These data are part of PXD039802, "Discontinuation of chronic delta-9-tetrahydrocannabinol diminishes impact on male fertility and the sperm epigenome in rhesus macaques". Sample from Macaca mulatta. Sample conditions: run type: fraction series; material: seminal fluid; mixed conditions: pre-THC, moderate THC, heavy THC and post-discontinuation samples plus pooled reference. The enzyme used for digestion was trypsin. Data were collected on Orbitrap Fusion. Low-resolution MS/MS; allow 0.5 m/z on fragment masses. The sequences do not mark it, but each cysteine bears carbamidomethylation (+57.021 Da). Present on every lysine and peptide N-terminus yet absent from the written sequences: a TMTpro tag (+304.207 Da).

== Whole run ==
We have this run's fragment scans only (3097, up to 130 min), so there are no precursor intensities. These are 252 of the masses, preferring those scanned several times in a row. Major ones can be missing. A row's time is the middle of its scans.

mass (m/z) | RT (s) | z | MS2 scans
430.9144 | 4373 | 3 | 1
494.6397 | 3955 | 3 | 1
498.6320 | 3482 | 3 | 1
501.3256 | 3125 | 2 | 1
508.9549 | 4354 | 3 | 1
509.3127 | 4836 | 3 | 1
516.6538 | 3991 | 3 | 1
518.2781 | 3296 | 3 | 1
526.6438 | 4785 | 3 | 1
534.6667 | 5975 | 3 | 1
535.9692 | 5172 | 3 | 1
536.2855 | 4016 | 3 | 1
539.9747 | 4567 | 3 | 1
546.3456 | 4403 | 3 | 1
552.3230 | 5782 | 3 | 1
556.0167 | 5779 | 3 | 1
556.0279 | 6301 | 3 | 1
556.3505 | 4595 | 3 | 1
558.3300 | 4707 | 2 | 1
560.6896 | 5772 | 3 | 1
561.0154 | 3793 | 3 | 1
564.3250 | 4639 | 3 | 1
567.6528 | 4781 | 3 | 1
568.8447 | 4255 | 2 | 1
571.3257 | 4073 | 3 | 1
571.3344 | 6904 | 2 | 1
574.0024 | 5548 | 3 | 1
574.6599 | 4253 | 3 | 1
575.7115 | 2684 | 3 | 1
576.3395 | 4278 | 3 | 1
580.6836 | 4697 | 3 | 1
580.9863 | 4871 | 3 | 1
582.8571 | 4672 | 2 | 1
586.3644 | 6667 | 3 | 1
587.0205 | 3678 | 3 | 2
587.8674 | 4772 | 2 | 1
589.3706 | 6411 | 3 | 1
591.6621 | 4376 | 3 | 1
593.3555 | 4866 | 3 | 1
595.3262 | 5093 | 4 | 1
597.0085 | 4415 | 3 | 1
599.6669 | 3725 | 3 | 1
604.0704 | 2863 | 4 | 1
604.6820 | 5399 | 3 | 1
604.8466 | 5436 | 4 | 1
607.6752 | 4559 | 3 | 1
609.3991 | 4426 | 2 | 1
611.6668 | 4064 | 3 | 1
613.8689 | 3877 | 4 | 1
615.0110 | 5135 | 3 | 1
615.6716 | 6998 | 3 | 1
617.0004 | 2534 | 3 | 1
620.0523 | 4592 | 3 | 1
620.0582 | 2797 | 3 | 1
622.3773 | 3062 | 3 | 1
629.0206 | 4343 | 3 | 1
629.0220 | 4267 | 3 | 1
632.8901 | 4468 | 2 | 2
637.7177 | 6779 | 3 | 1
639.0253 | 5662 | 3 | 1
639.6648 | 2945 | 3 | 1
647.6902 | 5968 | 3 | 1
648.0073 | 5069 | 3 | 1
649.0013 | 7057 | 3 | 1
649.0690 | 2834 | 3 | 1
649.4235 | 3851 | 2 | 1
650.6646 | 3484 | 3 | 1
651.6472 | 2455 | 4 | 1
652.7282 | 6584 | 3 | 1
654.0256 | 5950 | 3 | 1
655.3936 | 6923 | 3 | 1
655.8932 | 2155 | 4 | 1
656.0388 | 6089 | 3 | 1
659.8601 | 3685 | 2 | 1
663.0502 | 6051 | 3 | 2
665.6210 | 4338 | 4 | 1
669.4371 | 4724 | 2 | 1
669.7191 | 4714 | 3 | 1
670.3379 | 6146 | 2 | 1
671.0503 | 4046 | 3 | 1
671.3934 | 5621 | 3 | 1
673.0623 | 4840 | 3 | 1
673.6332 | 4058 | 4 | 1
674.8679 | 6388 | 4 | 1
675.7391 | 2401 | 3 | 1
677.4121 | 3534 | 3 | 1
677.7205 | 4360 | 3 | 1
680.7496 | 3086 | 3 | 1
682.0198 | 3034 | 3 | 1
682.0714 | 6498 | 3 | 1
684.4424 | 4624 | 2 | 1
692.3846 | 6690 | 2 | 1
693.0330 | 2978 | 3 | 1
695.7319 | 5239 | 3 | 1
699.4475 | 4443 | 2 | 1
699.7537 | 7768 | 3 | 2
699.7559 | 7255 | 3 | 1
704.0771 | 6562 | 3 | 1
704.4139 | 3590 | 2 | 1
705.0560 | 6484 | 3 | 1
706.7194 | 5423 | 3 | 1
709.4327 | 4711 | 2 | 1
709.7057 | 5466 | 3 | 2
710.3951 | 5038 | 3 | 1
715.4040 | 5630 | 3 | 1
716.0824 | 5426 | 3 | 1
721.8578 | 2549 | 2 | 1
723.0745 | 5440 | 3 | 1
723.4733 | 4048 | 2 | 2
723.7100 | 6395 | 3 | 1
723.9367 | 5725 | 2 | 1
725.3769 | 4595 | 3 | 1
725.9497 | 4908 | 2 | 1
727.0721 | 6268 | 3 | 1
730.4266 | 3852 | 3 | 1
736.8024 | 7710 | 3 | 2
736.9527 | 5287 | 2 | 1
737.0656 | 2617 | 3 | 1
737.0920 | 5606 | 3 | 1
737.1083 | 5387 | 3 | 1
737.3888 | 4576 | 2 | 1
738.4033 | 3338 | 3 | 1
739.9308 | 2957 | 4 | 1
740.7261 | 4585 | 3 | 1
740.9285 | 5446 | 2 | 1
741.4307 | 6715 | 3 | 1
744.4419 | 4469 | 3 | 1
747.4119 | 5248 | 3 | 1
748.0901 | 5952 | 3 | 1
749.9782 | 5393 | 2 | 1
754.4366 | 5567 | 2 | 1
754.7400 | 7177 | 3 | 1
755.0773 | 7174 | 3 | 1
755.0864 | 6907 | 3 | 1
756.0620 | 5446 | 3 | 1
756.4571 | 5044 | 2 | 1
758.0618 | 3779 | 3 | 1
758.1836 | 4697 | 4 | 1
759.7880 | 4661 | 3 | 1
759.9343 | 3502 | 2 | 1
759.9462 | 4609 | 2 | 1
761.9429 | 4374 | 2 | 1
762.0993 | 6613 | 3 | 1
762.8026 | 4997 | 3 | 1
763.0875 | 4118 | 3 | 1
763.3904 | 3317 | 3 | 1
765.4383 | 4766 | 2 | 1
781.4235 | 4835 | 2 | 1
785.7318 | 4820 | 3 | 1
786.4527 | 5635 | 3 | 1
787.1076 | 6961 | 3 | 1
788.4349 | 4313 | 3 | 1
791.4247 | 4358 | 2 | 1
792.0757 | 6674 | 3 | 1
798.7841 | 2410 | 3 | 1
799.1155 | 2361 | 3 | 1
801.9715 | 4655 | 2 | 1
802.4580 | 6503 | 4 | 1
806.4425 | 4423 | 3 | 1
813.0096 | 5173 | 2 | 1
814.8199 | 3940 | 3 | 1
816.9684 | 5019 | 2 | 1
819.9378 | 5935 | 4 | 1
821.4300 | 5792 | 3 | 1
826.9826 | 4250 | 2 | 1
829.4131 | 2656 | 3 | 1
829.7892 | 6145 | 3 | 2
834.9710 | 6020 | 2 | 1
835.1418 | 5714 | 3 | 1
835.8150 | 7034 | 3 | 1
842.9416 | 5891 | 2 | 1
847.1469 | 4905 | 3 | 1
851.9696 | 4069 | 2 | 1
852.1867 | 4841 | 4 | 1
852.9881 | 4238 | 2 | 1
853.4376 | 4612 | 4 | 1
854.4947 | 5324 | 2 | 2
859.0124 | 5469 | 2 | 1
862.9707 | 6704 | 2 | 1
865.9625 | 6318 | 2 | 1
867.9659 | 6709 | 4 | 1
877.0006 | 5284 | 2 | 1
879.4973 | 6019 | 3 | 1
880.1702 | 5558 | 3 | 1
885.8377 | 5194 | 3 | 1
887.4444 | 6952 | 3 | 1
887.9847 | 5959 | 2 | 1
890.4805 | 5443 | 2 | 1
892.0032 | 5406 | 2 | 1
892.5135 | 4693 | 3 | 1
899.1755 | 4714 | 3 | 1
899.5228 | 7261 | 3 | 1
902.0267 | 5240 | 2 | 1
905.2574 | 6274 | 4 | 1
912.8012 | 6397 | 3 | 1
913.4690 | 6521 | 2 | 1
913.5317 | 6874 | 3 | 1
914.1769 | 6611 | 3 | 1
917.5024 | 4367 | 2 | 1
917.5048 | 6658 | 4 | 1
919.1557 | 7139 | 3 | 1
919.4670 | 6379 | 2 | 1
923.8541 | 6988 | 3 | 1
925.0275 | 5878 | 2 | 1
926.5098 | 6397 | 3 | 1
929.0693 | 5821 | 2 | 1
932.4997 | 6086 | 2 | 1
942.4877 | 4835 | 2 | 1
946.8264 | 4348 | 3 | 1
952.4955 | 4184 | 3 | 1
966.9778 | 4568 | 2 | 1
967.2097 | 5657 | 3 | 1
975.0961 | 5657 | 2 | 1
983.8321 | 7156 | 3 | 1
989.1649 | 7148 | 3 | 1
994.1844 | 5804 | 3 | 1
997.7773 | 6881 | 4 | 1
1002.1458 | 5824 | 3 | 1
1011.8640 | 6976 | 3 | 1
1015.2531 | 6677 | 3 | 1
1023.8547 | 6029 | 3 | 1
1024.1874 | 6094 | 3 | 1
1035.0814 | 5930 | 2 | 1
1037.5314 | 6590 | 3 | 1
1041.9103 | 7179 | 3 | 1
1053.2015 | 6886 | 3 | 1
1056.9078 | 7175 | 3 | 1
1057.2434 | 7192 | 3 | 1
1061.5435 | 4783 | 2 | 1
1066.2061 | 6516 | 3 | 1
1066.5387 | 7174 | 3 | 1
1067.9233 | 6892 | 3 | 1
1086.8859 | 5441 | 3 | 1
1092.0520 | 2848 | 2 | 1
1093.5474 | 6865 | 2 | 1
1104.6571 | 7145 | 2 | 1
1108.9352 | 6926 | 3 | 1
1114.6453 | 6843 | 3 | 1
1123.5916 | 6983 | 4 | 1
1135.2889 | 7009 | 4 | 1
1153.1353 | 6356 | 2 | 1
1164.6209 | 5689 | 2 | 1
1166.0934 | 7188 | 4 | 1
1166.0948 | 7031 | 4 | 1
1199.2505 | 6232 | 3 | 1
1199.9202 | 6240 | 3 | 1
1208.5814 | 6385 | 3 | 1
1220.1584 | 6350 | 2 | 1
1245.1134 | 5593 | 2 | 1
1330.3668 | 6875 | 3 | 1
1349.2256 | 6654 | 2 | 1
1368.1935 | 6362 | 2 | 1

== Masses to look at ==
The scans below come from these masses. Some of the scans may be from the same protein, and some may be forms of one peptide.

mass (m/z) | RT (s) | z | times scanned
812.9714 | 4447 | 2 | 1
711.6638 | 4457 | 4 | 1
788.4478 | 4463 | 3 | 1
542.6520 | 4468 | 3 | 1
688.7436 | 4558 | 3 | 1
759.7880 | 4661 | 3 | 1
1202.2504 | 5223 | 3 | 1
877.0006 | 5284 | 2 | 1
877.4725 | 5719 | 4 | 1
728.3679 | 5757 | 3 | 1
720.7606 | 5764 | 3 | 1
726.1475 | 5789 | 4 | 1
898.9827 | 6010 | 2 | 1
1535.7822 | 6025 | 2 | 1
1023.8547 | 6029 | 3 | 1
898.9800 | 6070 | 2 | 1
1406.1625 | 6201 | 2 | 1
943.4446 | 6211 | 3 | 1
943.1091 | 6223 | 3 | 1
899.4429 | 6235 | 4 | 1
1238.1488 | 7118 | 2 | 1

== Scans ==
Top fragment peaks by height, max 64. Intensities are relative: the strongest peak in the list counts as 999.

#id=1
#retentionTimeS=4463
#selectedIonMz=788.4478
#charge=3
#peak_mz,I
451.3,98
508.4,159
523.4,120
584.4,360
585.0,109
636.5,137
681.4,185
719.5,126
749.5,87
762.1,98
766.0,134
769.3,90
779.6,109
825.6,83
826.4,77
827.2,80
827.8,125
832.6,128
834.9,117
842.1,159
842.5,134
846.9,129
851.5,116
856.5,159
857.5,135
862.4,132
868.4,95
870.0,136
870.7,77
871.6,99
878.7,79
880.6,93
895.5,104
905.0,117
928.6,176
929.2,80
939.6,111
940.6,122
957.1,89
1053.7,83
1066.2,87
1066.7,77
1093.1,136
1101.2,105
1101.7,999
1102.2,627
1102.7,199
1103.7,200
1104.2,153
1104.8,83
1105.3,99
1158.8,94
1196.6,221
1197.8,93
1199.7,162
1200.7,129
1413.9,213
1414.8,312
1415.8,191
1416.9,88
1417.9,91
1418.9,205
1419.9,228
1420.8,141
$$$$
Leading candidate: SSSDLTWDNLKGK (good)
From: Serotransferrin (TF, F7DHR8)
Fragment assignments: y1 = 451.3, y2 = 508.4, y5^2 = 584.4, b4 = 681.4, y9^2 = 842.1, b6 = 895.5, b11^2 = 928.6, y3 = 940.6, b12^2 = 957.1, y4 = 1053.7, b8 = 1196.6, b8 13C = 1197.8

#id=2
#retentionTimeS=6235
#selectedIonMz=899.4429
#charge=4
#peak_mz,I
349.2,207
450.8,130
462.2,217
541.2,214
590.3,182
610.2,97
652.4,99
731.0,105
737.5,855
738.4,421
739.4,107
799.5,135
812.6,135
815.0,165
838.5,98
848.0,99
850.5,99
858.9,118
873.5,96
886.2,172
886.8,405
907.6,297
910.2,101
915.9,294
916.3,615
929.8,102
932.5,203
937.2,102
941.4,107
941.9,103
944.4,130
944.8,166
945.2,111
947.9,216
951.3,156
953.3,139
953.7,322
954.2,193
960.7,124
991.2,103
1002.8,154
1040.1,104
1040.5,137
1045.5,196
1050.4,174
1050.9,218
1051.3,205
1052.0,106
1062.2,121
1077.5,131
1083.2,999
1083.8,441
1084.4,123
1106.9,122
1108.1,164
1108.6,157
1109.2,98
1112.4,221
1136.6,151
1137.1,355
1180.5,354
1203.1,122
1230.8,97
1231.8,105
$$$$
Leading candidate: LAYFTSGFNTAAVDHEADGSTNNGIFQISSR (good)
From: Sperm acrosome membrane-associated protein 3 (EGK_08386, G7NGU9)
Fragment assignments: y3 = 349.2, y4 = 462.2, y5 = 590.3, b3 = 652.4, y6 = 737.5, y6 13C = 738.4, b4 = 799.5, y7 = 850.5, y8 = 907.6, b18^2 = 1108.1, b19^2 or y22-H2O^2 = 1136.6, b20^2 = 1180.5, b21^2 = 1230.8

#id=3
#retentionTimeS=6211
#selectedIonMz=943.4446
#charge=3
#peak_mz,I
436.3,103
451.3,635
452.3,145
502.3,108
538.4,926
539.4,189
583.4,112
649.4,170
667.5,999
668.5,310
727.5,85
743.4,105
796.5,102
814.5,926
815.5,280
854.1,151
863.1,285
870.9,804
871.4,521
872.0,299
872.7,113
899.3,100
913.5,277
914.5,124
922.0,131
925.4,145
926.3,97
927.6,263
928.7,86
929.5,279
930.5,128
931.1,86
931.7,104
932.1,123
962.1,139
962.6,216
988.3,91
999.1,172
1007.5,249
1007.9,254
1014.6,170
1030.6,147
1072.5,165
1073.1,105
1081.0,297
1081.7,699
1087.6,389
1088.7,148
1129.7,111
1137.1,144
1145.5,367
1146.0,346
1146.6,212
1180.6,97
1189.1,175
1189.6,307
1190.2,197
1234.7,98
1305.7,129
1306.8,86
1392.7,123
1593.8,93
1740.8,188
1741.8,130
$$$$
Leading candidate: M(+15.99)FGSSVTDCSSNFCLFESK with an M+1 precursor (fair); or M(+15.99)FGSSVTDCSSN(+0.98)FCLFESK (speculative)
From: Serotransferrin (TF, F7DHR8)
Fragment assignments (top candidate): y1 = 451.3, y2 = 538.4, y2 13C = 539.4, y3-H2O = 649.4, y3 = 667.5, y3 13C = 668.5, b4 = 743.4, y4-H2O = 796.5, y4 = 814.5, y4 13C = 815.5, b13^2 = 870.9, y12^2 = 899.3, y5 = 927.6, y5 13C = 928.7, b6 = 929.5, b6 13C = 930.5, b15^2 = 1007.5, b7 = 1030.6, b16^2 = 1081.0, y6 = 1087.6, y6 13C = 1088.7, b8 or b17^2 = 1145.5, y7 = 1234.7, b9 = 1305.7, b9 13C = 1306.8, b10 = 1392.7, b12 = 1593.8, b13 = 1740.8, b13 13C = 1741.8

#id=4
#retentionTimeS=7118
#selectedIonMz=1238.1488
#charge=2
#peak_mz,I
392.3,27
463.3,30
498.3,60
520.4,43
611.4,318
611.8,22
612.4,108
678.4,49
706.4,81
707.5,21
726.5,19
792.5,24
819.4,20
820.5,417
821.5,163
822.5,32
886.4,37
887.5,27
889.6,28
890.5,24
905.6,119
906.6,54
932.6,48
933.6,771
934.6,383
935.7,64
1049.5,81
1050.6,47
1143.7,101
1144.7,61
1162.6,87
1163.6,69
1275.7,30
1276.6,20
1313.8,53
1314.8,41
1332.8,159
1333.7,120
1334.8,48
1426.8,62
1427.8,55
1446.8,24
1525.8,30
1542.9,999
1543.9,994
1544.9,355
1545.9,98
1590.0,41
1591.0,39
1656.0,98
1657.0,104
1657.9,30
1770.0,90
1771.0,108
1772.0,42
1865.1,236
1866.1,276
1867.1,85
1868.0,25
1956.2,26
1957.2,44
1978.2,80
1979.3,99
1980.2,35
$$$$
Leading candidate: SAGWNIPIGLLYCDLPEPR (firm)
From: Serotransferrin (TF, F7DHR8)
Fragment assignments: b1 = 392.3, b2 = 463.3, y4 = 498.3, b3 = 520.4, y5 = 611.4, a4 = 678.4, b4 = 706.4, b4 13C = 707.5, y6 = 726.5, a5 = 792.5, b5 = 820.5, b5 13C = 821.5, y7 = 886.4, y7 13C = 887.5, a6 = 905.6, b6 = 933.6, b6 13C = 934.6, y8 = 1049.5, y8 13C = 1050.6, b8 = 1143.7, y9 = 1162.6, y9 13C = 1163.6, y10 = 1275.7, y10 13C = 1276.6, b10 = 1313.8, y11 = 1332.8, y11 13C = 1333.7, b11 = 1426.8, y13-NH3 = 1525.8, y13 = 1542.9, y13 13C = 1543.9, b12 = 1590.0, b12 13C = 1591.0, y14 = 1656.0, y14 13C = 1657.0, y15 = 1770.0, y15 13C = 1771.0, b14 = 1865.1, b14 13C = 1866.1, y16 = 1956.2, b15 = 1978.2, b15 13C = 1979.3

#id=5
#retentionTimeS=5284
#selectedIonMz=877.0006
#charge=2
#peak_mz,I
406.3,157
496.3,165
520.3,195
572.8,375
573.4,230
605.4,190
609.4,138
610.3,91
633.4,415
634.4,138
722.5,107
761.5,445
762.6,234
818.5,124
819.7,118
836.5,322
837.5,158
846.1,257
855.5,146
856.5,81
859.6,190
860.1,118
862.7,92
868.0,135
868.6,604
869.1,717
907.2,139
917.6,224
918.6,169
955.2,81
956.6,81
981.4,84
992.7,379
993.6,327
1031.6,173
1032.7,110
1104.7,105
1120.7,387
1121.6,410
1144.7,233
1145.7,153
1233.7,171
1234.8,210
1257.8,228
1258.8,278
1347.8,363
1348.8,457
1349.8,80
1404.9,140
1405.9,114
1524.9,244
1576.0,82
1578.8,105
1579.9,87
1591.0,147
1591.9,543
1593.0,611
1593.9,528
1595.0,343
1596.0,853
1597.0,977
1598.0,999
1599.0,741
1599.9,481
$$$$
Leading candidate: TNIQGVNLLFSSR (firm)
From: Uncharacterized protein (LOC721200, A0A1D5Q2R8)
Fragment assignments: b1 = 406.3, y4 = 496.3, b2 = 520.3, a3 = 605.4, y5 = 609.4, b3 = 633.4, b3 13C = 634.4, y6 = 722.5, b4 = 761.5, b4 13C = 762.6, b5 = 818.5, y7 = 836.5, y7 13C = 837.5, p-H2O^2 = 868.0, b6 = 917.6, y9 = 992.7, b7 = 1031.6, b7 13C = 1032.7, y10 = 1120.7, b8 = 1144.7, b8 13C = 1145.7, y11 = 1233.7, b9 = 1257.8, y12 = 1347.8, b10 = 1404.9, b10 13C = 1405.9, b12 = 1578.8, b12 13C = 1579.9

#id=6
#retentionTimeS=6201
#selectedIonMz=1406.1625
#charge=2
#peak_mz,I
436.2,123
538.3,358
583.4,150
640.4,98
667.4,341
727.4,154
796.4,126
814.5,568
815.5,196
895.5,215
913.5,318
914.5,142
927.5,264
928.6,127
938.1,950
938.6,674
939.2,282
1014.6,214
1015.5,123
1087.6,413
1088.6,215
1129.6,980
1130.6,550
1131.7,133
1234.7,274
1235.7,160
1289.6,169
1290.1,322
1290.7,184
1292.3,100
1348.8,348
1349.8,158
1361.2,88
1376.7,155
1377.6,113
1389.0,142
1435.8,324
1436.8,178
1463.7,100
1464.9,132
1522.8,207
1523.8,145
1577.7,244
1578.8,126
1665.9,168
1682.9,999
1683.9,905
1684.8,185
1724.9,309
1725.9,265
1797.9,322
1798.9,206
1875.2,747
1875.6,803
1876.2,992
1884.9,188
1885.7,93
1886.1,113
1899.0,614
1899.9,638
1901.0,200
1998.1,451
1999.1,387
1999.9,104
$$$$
Leading candidate: MFGSSVTDCSSNFCLFESK (firm)
From: Serotransferrin (TF, F7DHR8)
Fragment assignments: b1 = 436.2, y2 = 538.3, b2 = 583.4, b3 = 640.4, y3 = 667.4, b4 = 727.4, b5-H2O = 796.4, b5 or y4 = 814.5, b6-H2O = 895.5, b6 = 913.5, b6 13C = 914.5, y5 = 927.5, y5 13C = 928.6, b7 = 1014.6, b7 13C = 1015.5, y6 = 1087.6, y6 13C = 1088.6, b8 = 1129.6, b8 13C = 1130.6, y7 = 1234.7, y7 13C = 1235.7, b9 = 1289.6, y8 = 1348.8, y8 13C = 1349.8, b10 = 1376.7, b10 13C = 1377.6, y9 = 1435.8, y9 13C = 1436.8, b11 = 1463.7, y10 = 1522.8, y10 13C = 1523.8, b12 = 1577.7, b12 13C = 1578.8, y11-NH3 = 1665.9, y11 = 1682.9, y11 13C = 1683.9, b13 = 1724.9, b13 13C = 1725.9, y12 = 1797.9, y12 13C = 1798.9, b14 = 1884.9, y13 = 1899.0, y13 13C = 1899.9, y14 = 1998.1, y14 13C = 1999.1

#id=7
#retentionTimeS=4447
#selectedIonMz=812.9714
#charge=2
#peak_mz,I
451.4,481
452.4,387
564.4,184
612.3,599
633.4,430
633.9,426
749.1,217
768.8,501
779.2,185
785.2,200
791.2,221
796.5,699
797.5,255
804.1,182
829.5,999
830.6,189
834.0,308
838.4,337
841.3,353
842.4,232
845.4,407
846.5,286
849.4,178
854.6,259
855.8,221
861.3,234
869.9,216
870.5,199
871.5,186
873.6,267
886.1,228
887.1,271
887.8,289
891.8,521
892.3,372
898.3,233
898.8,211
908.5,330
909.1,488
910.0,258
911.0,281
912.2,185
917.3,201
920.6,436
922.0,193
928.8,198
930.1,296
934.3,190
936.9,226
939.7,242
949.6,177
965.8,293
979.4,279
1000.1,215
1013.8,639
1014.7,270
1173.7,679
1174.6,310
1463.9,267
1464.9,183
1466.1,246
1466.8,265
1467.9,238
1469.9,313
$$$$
Leading candidate: FCPSPPALK (firm)
From: Complement component C7 (C7, A0A1D5Q0A8)
Fragment assignments: y1 = 451.4, y2 = 564.4, b2 = 612.3, b4 = 796.5, b4 13C = 797.5, p-H2O^2 = 804.1, y5 = 829.5, y5 13C = 830.6, y7 = 1013.8, y7 13C = 1014.7, y8 = 1173.7

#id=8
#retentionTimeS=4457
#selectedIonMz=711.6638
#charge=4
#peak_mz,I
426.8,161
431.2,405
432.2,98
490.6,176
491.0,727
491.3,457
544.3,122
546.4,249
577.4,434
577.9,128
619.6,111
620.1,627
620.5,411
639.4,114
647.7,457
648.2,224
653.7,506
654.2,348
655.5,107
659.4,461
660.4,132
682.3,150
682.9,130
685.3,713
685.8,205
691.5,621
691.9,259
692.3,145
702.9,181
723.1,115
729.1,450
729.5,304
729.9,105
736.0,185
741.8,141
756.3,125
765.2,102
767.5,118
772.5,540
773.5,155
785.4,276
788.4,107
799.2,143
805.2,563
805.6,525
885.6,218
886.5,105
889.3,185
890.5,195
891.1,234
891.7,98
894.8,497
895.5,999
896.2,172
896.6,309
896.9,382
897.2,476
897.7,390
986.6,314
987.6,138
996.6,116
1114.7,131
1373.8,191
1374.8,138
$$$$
Leading candidate: KDKADCVQTLLLDQQR (firm)
From: Serotransferrin (TF, F7DHR8)
Fragment assignments: b2^2 = 426.8, y3 = 431.2, y3 13C = 432.2, y4 = 546.4, b8^3 = 620.1, b9^3 = 653.7, y5 = 659.4, y5 13C = 660.4, b10^3 = 691.5, b11^3 = 729.5, b5^2 or y12-H2O^2 = 736.0, y6 = 772.5, y6 13C = 773.5, b13^3 = 805.2, y7 = 885.6, y7 13C = 886.5, y8 = 986.6, y8 13C = 987.6, y14^2 = 996.6, y9 = 1114.7, y11 = 1373.8, y11 13C = 1374.8

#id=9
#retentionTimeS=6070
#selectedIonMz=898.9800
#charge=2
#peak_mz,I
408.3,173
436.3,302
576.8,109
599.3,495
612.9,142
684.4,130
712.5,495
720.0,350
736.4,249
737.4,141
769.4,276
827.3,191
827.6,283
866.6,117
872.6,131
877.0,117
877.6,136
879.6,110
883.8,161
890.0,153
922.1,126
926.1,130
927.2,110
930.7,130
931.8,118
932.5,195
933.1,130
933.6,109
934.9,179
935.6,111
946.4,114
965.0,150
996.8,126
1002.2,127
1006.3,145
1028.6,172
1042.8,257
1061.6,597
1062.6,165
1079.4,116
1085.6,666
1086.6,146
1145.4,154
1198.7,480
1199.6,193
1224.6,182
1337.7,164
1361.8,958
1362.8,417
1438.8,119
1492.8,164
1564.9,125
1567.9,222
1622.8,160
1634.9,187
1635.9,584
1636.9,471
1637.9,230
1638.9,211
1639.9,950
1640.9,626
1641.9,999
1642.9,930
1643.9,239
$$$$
Leading candidate: MYLGYEYITAIR (firm)
From: Serotransferrin (TF, F7DHR8)
Fragment assignments: a1 = 408.3, b1 = 436.3, b2 = 599.3, a3 = 684.4, b3 = 712.5, y6 = 736.4, y6 13C = 737.4, b4 = 769.4, p-H2O^2 = 890.0, b5 = 932.5, y8 = 1028.6, b6 = 1061.6, b6 13C = 1062.6, y9 = 1085.6, y9 13C = 1086.6, y10 = 1198.7, y10 13C = 1199.6, b7 = 1224.6, b8 = 1337.7, y11 = 1361.8, y11 13C = 1362.8, b9 = 1438.8, b11 = 1622.8

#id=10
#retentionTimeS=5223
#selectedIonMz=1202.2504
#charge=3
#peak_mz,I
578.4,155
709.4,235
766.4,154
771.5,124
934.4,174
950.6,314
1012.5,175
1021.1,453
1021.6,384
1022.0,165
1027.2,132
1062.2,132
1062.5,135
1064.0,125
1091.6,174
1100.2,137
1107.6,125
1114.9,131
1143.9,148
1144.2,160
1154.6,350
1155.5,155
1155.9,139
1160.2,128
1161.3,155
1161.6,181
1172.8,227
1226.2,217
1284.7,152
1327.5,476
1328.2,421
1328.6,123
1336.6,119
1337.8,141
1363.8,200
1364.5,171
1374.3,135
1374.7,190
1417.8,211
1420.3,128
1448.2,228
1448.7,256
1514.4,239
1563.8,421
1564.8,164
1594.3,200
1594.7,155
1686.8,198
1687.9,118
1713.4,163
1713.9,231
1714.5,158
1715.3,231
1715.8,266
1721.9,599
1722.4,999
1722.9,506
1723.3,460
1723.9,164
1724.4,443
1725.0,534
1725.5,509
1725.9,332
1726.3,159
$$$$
Leading candidate: LCMGPSPNLCEPNN(+0.98)KEGYYGYTGAFR (tentative); or LCMGPSPNLCEPN(+0.98)NKEGYYGYTGAFR (speculative); or LCMGPSPNLCEPNNKEGYYGYTGAFR with an M+1 precursor (speculative); or LCMGPSPN(+0.98)LCEPNNKEGYYGYTGAFR (speculative)
From: Serotransferrin (TF, F7DHR8), if the peptide is right
Fragment assignments (top candidate): b2 = 578.4, b3 = 709.4, b4 = 766.4, y7 = 771.5, y8 = 934.4, b6 = 950.6, y15^2 = 1021.6, y10 = 1154.6, y10 13C = 1155.5, b8 or b15^2 = 1161.6, b16^2 = 1226.2, y20^2 = 1328.2, b18^2 = 1336.6, b19^2 = 1417.8, y22^2 = 1420.3, y23^2 = 1448.7, y24^2 = 1514.4, b11 = 1563.8, b11 13C = 1564.8, y25^2 = 1594.3, y12 or b25^2 = 1715.8

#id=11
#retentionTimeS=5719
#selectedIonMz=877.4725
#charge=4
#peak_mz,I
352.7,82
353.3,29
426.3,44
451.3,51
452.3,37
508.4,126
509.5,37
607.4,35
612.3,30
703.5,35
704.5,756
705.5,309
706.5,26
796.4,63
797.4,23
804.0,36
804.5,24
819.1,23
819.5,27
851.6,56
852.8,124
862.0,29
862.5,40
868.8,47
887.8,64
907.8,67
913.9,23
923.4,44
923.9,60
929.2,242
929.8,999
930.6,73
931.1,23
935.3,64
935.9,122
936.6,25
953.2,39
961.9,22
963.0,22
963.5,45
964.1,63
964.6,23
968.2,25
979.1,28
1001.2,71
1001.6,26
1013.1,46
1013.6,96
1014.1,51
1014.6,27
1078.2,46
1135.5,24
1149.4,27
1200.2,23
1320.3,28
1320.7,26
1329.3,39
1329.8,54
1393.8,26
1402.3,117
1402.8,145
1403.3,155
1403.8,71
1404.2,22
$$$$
Against scan 7, this peptide measures about 1881.93 Da heavier. Recurring here: scan 7's b2, b4 and y1.
Leading candidate: FCPSPPALKDGFVQDEGTTFPVGK (good)
From: Complement component C7 (C7, A0A1D5Q0A8)
Fragment assignments: y4^2 = 352.7, y5^2 = 426.3, y1 = 451.3, y2 = 508.4, y2 13C = 509.5, y3 = 607.4, b2 = 612.3, y4 = 704.5, y4 13C = 705.5, b4 = 796.4, b4 13C = 797.4, b9^2 = 804.0, y5 = 851.6, b12^2 = 963.5, b13^2 = 1013.1, b20^2 = 1402.3

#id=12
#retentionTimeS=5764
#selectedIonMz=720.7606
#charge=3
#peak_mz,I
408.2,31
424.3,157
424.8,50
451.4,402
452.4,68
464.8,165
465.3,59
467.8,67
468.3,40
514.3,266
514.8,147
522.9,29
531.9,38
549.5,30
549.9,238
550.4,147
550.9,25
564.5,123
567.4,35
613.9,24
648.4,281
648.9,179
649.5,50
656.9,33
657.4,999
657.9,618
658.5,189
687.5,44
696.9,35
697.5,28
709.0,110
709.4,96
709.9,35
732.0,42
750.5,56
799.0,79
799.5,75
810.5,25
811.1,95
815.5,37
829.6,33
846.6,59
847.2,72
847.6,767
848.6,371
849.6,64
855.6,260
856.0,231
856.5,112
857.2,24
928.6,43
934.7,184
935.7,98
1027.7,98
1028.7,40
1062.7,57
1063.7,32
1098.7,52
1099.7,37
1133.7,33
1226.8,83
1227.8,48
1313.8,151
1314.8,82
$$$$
Leading candidate: GPEVQLVAQSPWLK (firm)
From: Uncharacterized protein (LOC721200, A0A1D5Q2R8)
Fragment assignments: y4^2 = 424.3, y1 = 451.4, y1 13C = 452.4, b6^2 = 464.8, b7^2 = 514.3, y6^2 = 531.9, b8^2 = 549.9, y2 = 564.5, y7^2 = 567.4, b10-H2O^2 = 648.4, b10^2 = 657.4, b4 = 687.5, y3 = 750.5, b12^2 = 799.0, b5 = 815.5, b13-H2O^2 = 846.6, y4 = 847.6, y4 13C = 848.6, b13^2 = 855.6, b6 = 928.6, y5 = 934.7, y5 13C = 935.7, b7 = 1027.7, b7 13C = 1028.7, y6 = 1062.7, y6 13C = 1063.7, b8 = 1098.7, b8 13C = 1099.7, y7 = 1133.7, b9 = 1226.8, b9 13C = 1227.8, b10 = 1313.8, b10 13C = 1314.8

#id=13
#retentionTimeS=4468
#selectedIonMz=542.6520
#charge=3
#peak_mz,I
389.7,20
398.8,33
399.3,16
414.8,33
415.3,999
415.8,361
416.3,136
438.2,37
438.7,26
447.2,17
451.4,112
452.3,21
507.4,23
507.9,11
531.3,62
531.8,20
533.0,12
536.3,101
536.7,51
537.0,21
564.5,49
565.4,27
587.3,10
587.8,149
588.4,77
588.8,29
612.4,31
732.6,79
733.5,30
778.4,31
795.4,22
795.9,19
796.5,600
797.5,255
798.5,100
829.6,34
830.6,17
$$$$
Leading candidate: FCPSPPALK with an M+1 precursor (firm)
From: Complement component C7 (C7, A0A1D5Q0A8)
Fragment assignments: b4-H2O^2 = 389.7, b4^2 = 398.8, y5^2 = 415.3, b5-H2O^2 = 438.2, y1 = 451.4, y7^2 = 507.4, b7^2 = 531.3, p-H2O^3 = 536.3, y2 = 564.5, b2 = 612.4, y4 = 732.6, y4 13C = 733.5, b4-H2O = 778.4, b4 = 796.5, b4 13C = 797.5, y5 = 829.6, y5 13C = 830.6

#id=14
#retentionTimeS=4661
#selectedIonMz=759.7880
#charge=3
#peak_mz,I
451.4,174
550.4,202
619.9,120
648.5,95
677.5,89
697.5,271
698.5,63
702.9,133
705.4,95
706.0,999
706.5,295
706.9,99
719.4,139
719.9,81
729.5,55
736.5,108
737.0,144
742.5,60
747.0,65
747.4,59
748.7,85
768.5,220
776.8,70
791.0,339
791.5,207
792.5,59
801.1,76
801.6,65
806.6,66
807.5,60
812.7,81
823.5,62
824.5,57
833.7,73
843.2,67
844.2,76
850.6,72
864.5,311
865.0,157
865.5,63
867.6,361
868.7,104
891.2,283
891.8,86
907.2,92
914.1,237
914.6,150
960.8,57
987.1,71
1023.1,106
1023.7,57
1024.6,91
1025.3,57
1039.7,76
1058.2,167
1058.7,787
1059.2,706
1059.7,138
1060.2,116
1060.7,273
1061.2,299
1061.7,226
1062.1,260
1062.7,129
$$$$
Leading candidate: CLVEKGDVAFVK (firm)
From: Serotransferrin (TF, F7DHR8)
Fragment assignments: y1 = 451.4, y2 = 550.4, b5^2 = 619.9, b6^2 = 648.5, b3 = 677.5, y3 = 697.5, y3 13C = 698.5, b7^2 = 706.0, y8^2 = 736.5, y4 = 768.5, b9^2 = 791.0, y9^2 = 801.1, b10^2 = 864.5, y5 = 867.6, y5 13C = 868.7, y11^2 = 907.2, b11^2 = 914.1, y7 = 1039.7

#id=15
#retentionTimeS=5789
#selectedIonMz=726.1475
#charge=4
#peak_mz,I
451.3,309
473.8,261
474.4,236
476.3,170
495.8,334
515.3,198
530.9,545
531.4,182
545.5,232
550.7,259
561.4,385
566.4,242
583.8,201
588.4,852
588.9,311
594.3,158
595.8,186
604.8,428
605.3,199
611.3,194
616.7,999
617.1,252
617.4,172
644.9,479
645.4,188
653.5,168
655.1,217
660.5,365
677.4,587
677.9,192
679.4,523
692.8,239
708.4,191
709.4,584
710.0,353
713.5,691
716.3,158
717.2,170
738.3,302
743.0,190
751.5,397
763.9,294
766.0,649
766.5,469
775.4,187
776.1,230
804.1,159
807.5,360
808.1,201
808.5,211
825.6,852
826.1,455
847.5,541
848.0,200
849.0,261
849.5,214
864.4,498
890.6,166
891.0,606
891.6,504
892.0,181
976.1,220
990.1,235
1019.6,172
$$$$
Leading candidate: GGGAGFISGLSYLELDNPAGNKR (firm)
From: Complement component C7 (C7, A0A1D5Q0A8)
Fragment assignments: b3 = 476.3, b11^2 = 604.8, b13^2 = 743.0, b6 = 751.5, y11^2 = 766.0, b14^2 = 807.5, y12^2 = 847.5, y5 = 849.5, b7 or b15^2 = 864.4, y13^2 = 891.0, y15^2 = 976.1, y16^2 = 1019.6

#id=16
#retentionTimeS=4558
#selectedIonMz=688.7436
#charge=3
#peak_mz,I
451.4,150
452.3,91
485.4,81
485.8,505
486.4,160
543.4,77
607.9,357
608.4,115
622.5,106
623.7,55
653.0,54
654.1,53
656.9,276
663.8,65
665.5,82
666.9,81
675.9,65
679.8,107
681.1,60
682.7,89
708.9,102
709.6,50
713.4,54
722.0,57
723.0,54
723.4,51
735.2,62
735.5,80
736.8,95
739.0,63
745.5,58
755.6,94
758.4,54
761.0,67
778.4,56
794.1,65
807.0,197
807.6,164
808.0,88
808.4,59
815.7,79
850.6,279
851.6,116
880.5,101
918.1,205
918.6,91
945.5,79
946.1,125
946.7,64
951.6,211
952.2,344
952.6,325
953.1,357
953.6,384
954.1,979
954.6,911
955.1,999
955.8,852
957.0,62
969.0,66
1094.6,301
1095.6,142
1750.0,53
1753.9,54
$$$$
Leading candidate: FGLLDEDSKK (firm)
From: Uncharacterized protein (LOC721200, A0A1D5Q2R8)
Fragment assignments: y1 = 451.4, y3^2 = 485.8, y4^2 = 543.4, y5^2 = 607.9, b3 = 622.5, b3 13C = 623.7, y6^2 = 665.5, y7^2 = 722.0, b4 = 735.5, y8^2 = 778.4, y9^2 = 807.0, b5 = 850.6, b5 13C = 851.6, y3-NH3 = 953.6, b7 = 1094.6, b7 13C = 1095.6

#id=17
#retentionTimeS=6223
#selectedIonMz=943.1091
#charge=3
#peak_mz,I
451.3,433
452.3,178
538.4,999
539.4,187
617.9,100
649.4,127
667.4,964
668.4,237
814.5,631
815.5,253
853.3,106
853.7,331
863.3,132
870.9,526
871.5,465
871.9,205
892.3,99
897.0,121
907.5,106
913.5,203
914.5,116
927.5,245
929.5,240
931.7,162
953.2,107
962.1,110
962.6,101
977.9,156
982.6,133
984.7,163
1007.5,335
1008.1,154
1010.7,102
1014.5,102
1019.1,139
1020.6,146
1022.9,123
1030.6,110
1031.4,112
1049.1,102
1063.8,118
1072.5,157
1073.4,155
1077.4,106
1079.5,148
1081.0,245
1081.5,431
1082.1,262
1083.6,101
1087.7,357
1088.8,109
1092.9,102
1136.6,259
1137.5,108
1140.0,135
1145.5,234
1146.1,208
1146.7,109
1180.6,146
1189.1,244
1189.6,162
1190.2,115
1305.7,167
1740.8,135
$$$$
Against scan 6, the neutral mass is about 16.00 Da heavier. Recurring here: scan 6's y2, y3, y5 and y6. Shifted by that mass: that scan's b6 to 929.5, b7 to 1030.6, b9 to 1305.7, b13 to 1740.8.
Leading candidate: M(+15.99)FGSSVTDCSSNFCLFESK (firm)
From: Serotransferrin (TF, F7DHR8)
Fragment assignments: y1 = 451.3, y2 = 538.4, y2 13C = 539.4, y7^2 = 617.9, y3-H2O = 649.4, y3 = 667.4, y3 13C = 668.4, y4 = 814.5, y4 13C = 815.5, b13^2 = 870.9, y5 = 927.5, b6 = 929.5, b15^2 = 1007.5, b7 = 1030.6, b16^2 = 1081.0, y6 = 1087.7, y6 13C = 1088.8, b17-H2O^2 = 1136.6, b8 or b17^2 = 1145.5, b9 = 1305.7, b13 = 1740.8

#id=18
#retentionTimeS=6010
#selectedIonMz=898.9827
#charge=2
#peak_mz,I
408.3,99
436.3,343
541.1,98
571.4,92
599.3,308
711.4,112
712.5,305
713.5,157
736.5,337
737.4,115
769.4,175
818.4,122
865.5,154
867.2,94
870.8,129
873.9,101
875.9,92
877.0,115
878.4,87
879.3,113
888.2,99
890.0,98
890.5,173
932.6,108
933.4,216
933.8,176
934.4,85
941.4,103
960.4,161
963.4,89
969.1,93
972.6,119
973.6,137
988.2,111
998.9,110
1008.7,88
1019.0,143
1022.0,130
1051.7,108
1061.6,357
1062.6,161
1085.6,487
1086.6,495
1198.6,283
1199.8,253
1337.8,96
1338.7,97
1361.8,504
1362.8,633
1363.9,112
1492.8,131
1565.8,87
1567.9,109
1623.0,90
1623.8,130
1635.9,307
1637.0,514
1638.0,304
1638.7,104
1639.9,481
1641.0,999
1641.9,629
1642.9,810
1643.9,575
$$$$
Same precursor as scan 9. Shared peaks include that scan's b5, b6, b8, b11, y6, y9, y10 and y11.
Leading candidate: MYLGYEYITAIR (firm)
From: Serotransferrin (TF, F7DHR8)
Fragment assignments: a1 = 408.3, b1 = 436.3, a2 = 571.4, b2 = 599.3, b3 = 712.5, b3 13C = 713.5, y6 = 736.5, y6 13C = 737.4, b4 = 769.4, y7 = 865.5, p-H2O^2 = 890.0, b5 = 932.6, b6 = 1061.6, b6 13C = 1062.6, y9 = 1085.6, y10 = 1198.6, y10 13C = 1199.8, b8 = 1337.8, b8 13C = 1338.7, y11 = 1361.8, b11 = 1623.0

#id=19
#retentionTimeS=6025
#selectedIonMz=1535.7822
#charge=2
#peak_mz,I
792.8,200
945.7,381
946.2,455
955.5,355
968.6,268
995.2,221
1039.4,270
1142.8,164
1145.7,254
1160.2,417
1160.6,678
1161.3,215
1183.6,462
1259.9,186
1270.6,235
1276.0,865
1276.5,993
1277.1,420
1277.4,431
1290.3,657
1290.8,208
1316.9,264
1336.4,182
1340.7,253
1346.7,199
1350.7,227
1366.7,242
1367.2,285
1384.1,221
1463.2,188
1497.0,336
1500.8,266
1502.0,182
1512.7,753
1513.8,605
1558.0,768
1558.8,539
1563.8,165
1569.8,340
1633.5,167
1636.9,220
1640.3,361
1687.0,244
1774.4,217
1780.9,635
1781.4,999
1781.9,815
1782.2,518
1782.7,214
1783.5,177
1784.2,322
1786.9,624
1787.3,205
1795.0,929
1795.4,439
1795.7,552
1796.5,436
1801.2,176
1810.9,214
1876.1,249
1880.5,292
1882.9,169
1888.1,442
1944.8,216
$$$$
Leading candidate: VTVSCSGGMSLEGPSTFLCGSSLK with an M+1 precursor (good)
From: Complement component C7 (C7, A0A1D5Q0A8)
Fragment assignments: y6 = 955.5, b9 = 1183.6, b10 = 1270.6, y9 = 1316.9, y11 = 1500.8, y11 13C = 1502.0, b12 = 1512.7, b12 13C = 1513.8, y12 = 1558.0, y12 13C = 1558.8, b13 = 1569.8, y13 = 1687.0

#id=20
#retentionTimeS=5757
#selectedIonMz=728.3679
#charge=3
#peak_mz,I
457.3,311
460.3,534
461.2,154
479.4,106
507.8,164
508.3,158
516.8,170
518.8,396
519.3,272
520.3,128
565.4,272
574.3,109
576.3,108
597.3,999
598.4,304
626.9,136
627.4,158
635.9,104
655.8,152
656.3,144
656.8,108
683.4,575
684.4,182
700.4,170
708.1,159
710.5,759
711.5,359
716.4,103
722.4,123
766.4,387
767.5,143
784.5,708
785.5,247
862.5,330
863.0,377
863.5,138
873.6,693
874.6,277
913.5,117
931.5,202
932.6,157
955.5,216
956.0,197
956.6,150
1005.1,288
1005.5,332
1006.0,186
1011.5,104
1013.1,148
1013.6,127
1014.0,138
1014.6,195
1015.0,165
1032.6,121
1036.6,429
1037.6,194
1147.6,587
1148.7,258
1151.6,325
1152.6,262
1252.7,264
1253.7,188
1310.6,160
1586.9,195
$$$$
Leading candidate: ASGYTFTDYYLHWVR (firm)
From: Ig-like domain-containing protein (A0A5F7ZWI2)
Fragment assignments: y3 = 460.3, y3 13C = 461.2, b7-H2O^2 = 507.8, b7^2 = 516.8, y7^2 = 518.8, b8-H2O^2 = 565.4, b8^2 or y13^3 = 574.3, y8^2 = 576.3, y4 = 597.3, y4 13C = 598.4, y9^2 = 626.9, b9^2 = 655.8, b4 = 683.4, b4 13C = 684.4, y10^2 = 700.4, y5 = 710.5, y5 13C = 711.5, b5-H2O = 766.4, b5-H2O 13C = 767.5, b5 = 784.5, b5 13C = 785.5, b12^2 = 862.5, y6 = 873.6, y6 13C = 874.6, b6-H2O = 913.5, b6 = 931.5, b13^2 = 955.5, b14^2 = 1005.1, b7-H2O = 1014.6, b7 = 1032.6, y7 = 1036.6, y7 13C = 1037.6, b8 = 1147.6, b8 13C = 1148.7, y8 = 1151.6, y8 13C = 1152.6, y9 = 1252.7, y9 13C = 1253.7, b9 = 1310.6, b11 = 1586.9

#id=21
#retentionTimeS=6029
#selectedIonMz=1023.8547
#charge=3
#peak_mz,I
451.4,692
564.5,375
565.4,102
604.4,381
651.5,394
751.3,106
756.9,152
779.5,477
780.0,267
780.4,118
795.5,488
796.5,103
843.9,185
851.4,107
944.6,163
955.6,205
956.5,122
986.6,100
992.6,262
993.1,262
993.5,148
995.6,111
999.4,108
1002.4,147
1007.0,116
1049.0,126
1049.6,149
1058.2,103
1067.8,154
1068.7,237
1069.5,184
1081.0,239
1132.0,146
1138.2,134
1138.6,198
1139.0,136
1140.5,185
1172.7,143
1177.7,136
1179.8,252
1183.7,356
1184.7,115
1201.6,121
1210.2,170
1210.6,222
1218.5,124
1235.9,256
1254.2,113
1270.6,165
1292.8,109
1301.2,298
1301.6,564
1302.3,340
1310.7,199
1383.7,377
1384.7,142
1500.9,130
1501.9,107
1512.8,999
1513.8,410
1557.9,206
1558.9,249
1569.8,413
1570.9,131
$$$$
Leading candidate: VTVSCSGGMSLEGPSTFLCGSSLK (firm)
From: Complement component C7 (C7, A0A1D5Q0A8)
Fragment assignments: y1 = 451.4, y2 = 564.5, y2 13C = 565.4, b3 = 604.4, y3 = 651.5, b12^2 = 756.9, y12^2 = 779.5, y5 = 795.5, y5 13C = 796.5, y13^2 = 843.9, b5 = 851.4, y6 = 955.6, y6 13C = 956.5, b17-H2O^2 = 992.6, b7 = 995.6, y7 = 1068.7, y7 13C = 1069.5, b19^2 = 1138.2, b9 = 1183.7, b9 13C = 1184.7, b21^2 = 1210.2, b10 = 1270.6, b23-H2O^2 = 1301.2, b11 = 1383.7, b11 13C = 1384.7, y11 = 1500.9, y11 13C = 1501.9, b12 = 1512.8, b12 13C = 1513.8, y12 = 1557.9, y12 13C = 1558.9, b13 = 1569.8, b13 13C = 1570.9

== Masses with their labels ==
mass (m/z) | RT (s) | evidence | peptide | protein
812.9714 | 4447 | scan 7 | FCPSPPALK | Complement component C7 (A0A1D5Q0A8)
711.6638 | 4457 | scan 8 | KDKADCVQTLLLDQQR | Serotransferrin (F7DHR8)
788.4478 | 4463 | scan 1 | SSSDLTWDNLKGK | Serotransferrin (F7DHR8)
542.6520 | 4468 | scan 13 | FCPSPPALK with an M+1 precursor | Complement component C7 (A0A1D5Q0A8)
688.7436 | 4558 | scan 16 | FGLLDEDSKK | Uncharacterized protein (A0A1D5Q2R8)
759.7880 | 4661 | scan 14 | CLVEKGDVAFVK | Serotransferrin (F7DHR8)
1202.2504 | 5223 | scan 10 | LCMGPSPNLCEPNN(+0.98)KEGYYGYTGAFR (only a guess) | Serotransferrin (F7DHR8), if the peptide is right
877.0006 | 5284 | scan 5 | TNIQGVNLLFSSR | Uncharacterized protein (A0A1D5Q2R8)
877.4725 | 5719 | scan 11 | FCPSPPALKDGFVQDEGTTFPVGK | Complement component C7 (A0A1D5Q0A8)
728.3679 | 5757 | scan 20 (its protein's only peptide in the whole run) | ASGYTFTDYYLHWVR | Ig-like domain-containing protein (A0A5F7ZWI2) (rests on one peptide)
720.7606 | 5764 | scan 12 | GPEVQLVAQSPWLK | Uncharacterized protein (A0A1D5Q2R8)
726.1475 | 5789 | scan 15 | GGGAGFISGLSYLELDNPAGNKR | Complement component C7 (A0A1D5Q0A8)
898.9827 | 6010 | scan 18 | MYLGYEYITAIR | Serotransferrin (F7DHR8)
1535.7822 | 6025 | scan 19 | VTVSCSGGMSLEGPSTFLCGSSLK with an M+1 precursor | Complement component C7 (A0A1D5Q0A8)
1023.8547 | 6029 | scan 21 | VTVSCSGGMSLEGPSTFLCGSSLK | Complement component C7 (A0A1D5Q0A8)
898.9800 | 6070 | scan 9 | MYLGYEYITAIR | Serotransferrin (F7DHR8)
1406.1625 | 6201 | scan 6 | MFGSSVTDCSSNFCLFESK | Serotransferrin (F7DHR8)
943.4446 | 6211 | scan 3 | M(+15.99)FGSSVTDCSSNFCLFESK with an M+1 precursor (uncertain) | Serotransferrin (F7DHR8)
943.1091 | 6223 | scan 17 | M(+15.99)FGSSVTDCSSNFCLFESK | Serotransferrin (F7DHR8)
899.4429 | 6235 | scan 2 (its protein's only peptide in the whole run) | LAYFTSGFNTAAVDHEADGSTNNGIFQISSR | Sperm acrosome membrane-associated protein 3 (G7NGU9) (rests on one peptide)
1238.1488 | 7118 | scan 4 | SAGWNIPIGLLYCDLPEPR | Serotransferrin (F7DHR8)

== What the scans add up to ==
- Scans 1, 3, 4, 6, 8, 9, 14, 17 and 18: 6 peptides of Serotransferrin (TF, F7DHR8). These scans cover residues 144-162, 332-343, 454-466, 542-553 and 610-644 of its 698 residues. Scan 10 may belong here too.
- Scans 5, 12 and 16: 3 peptides of Uncharacterized protein (LOC721200, A0A1D5Q2R8). These scans cover residues 105-118, 125-137 and 283-292 of its 1743 residues.
- Scans 7, 11, 13, 15, 19 and 21: 4 peptides of Complement component C7 (C7, A0A1D5Q0A8). These scans cover residues 391-413, 582-605 and 667-690 of its 855 residues.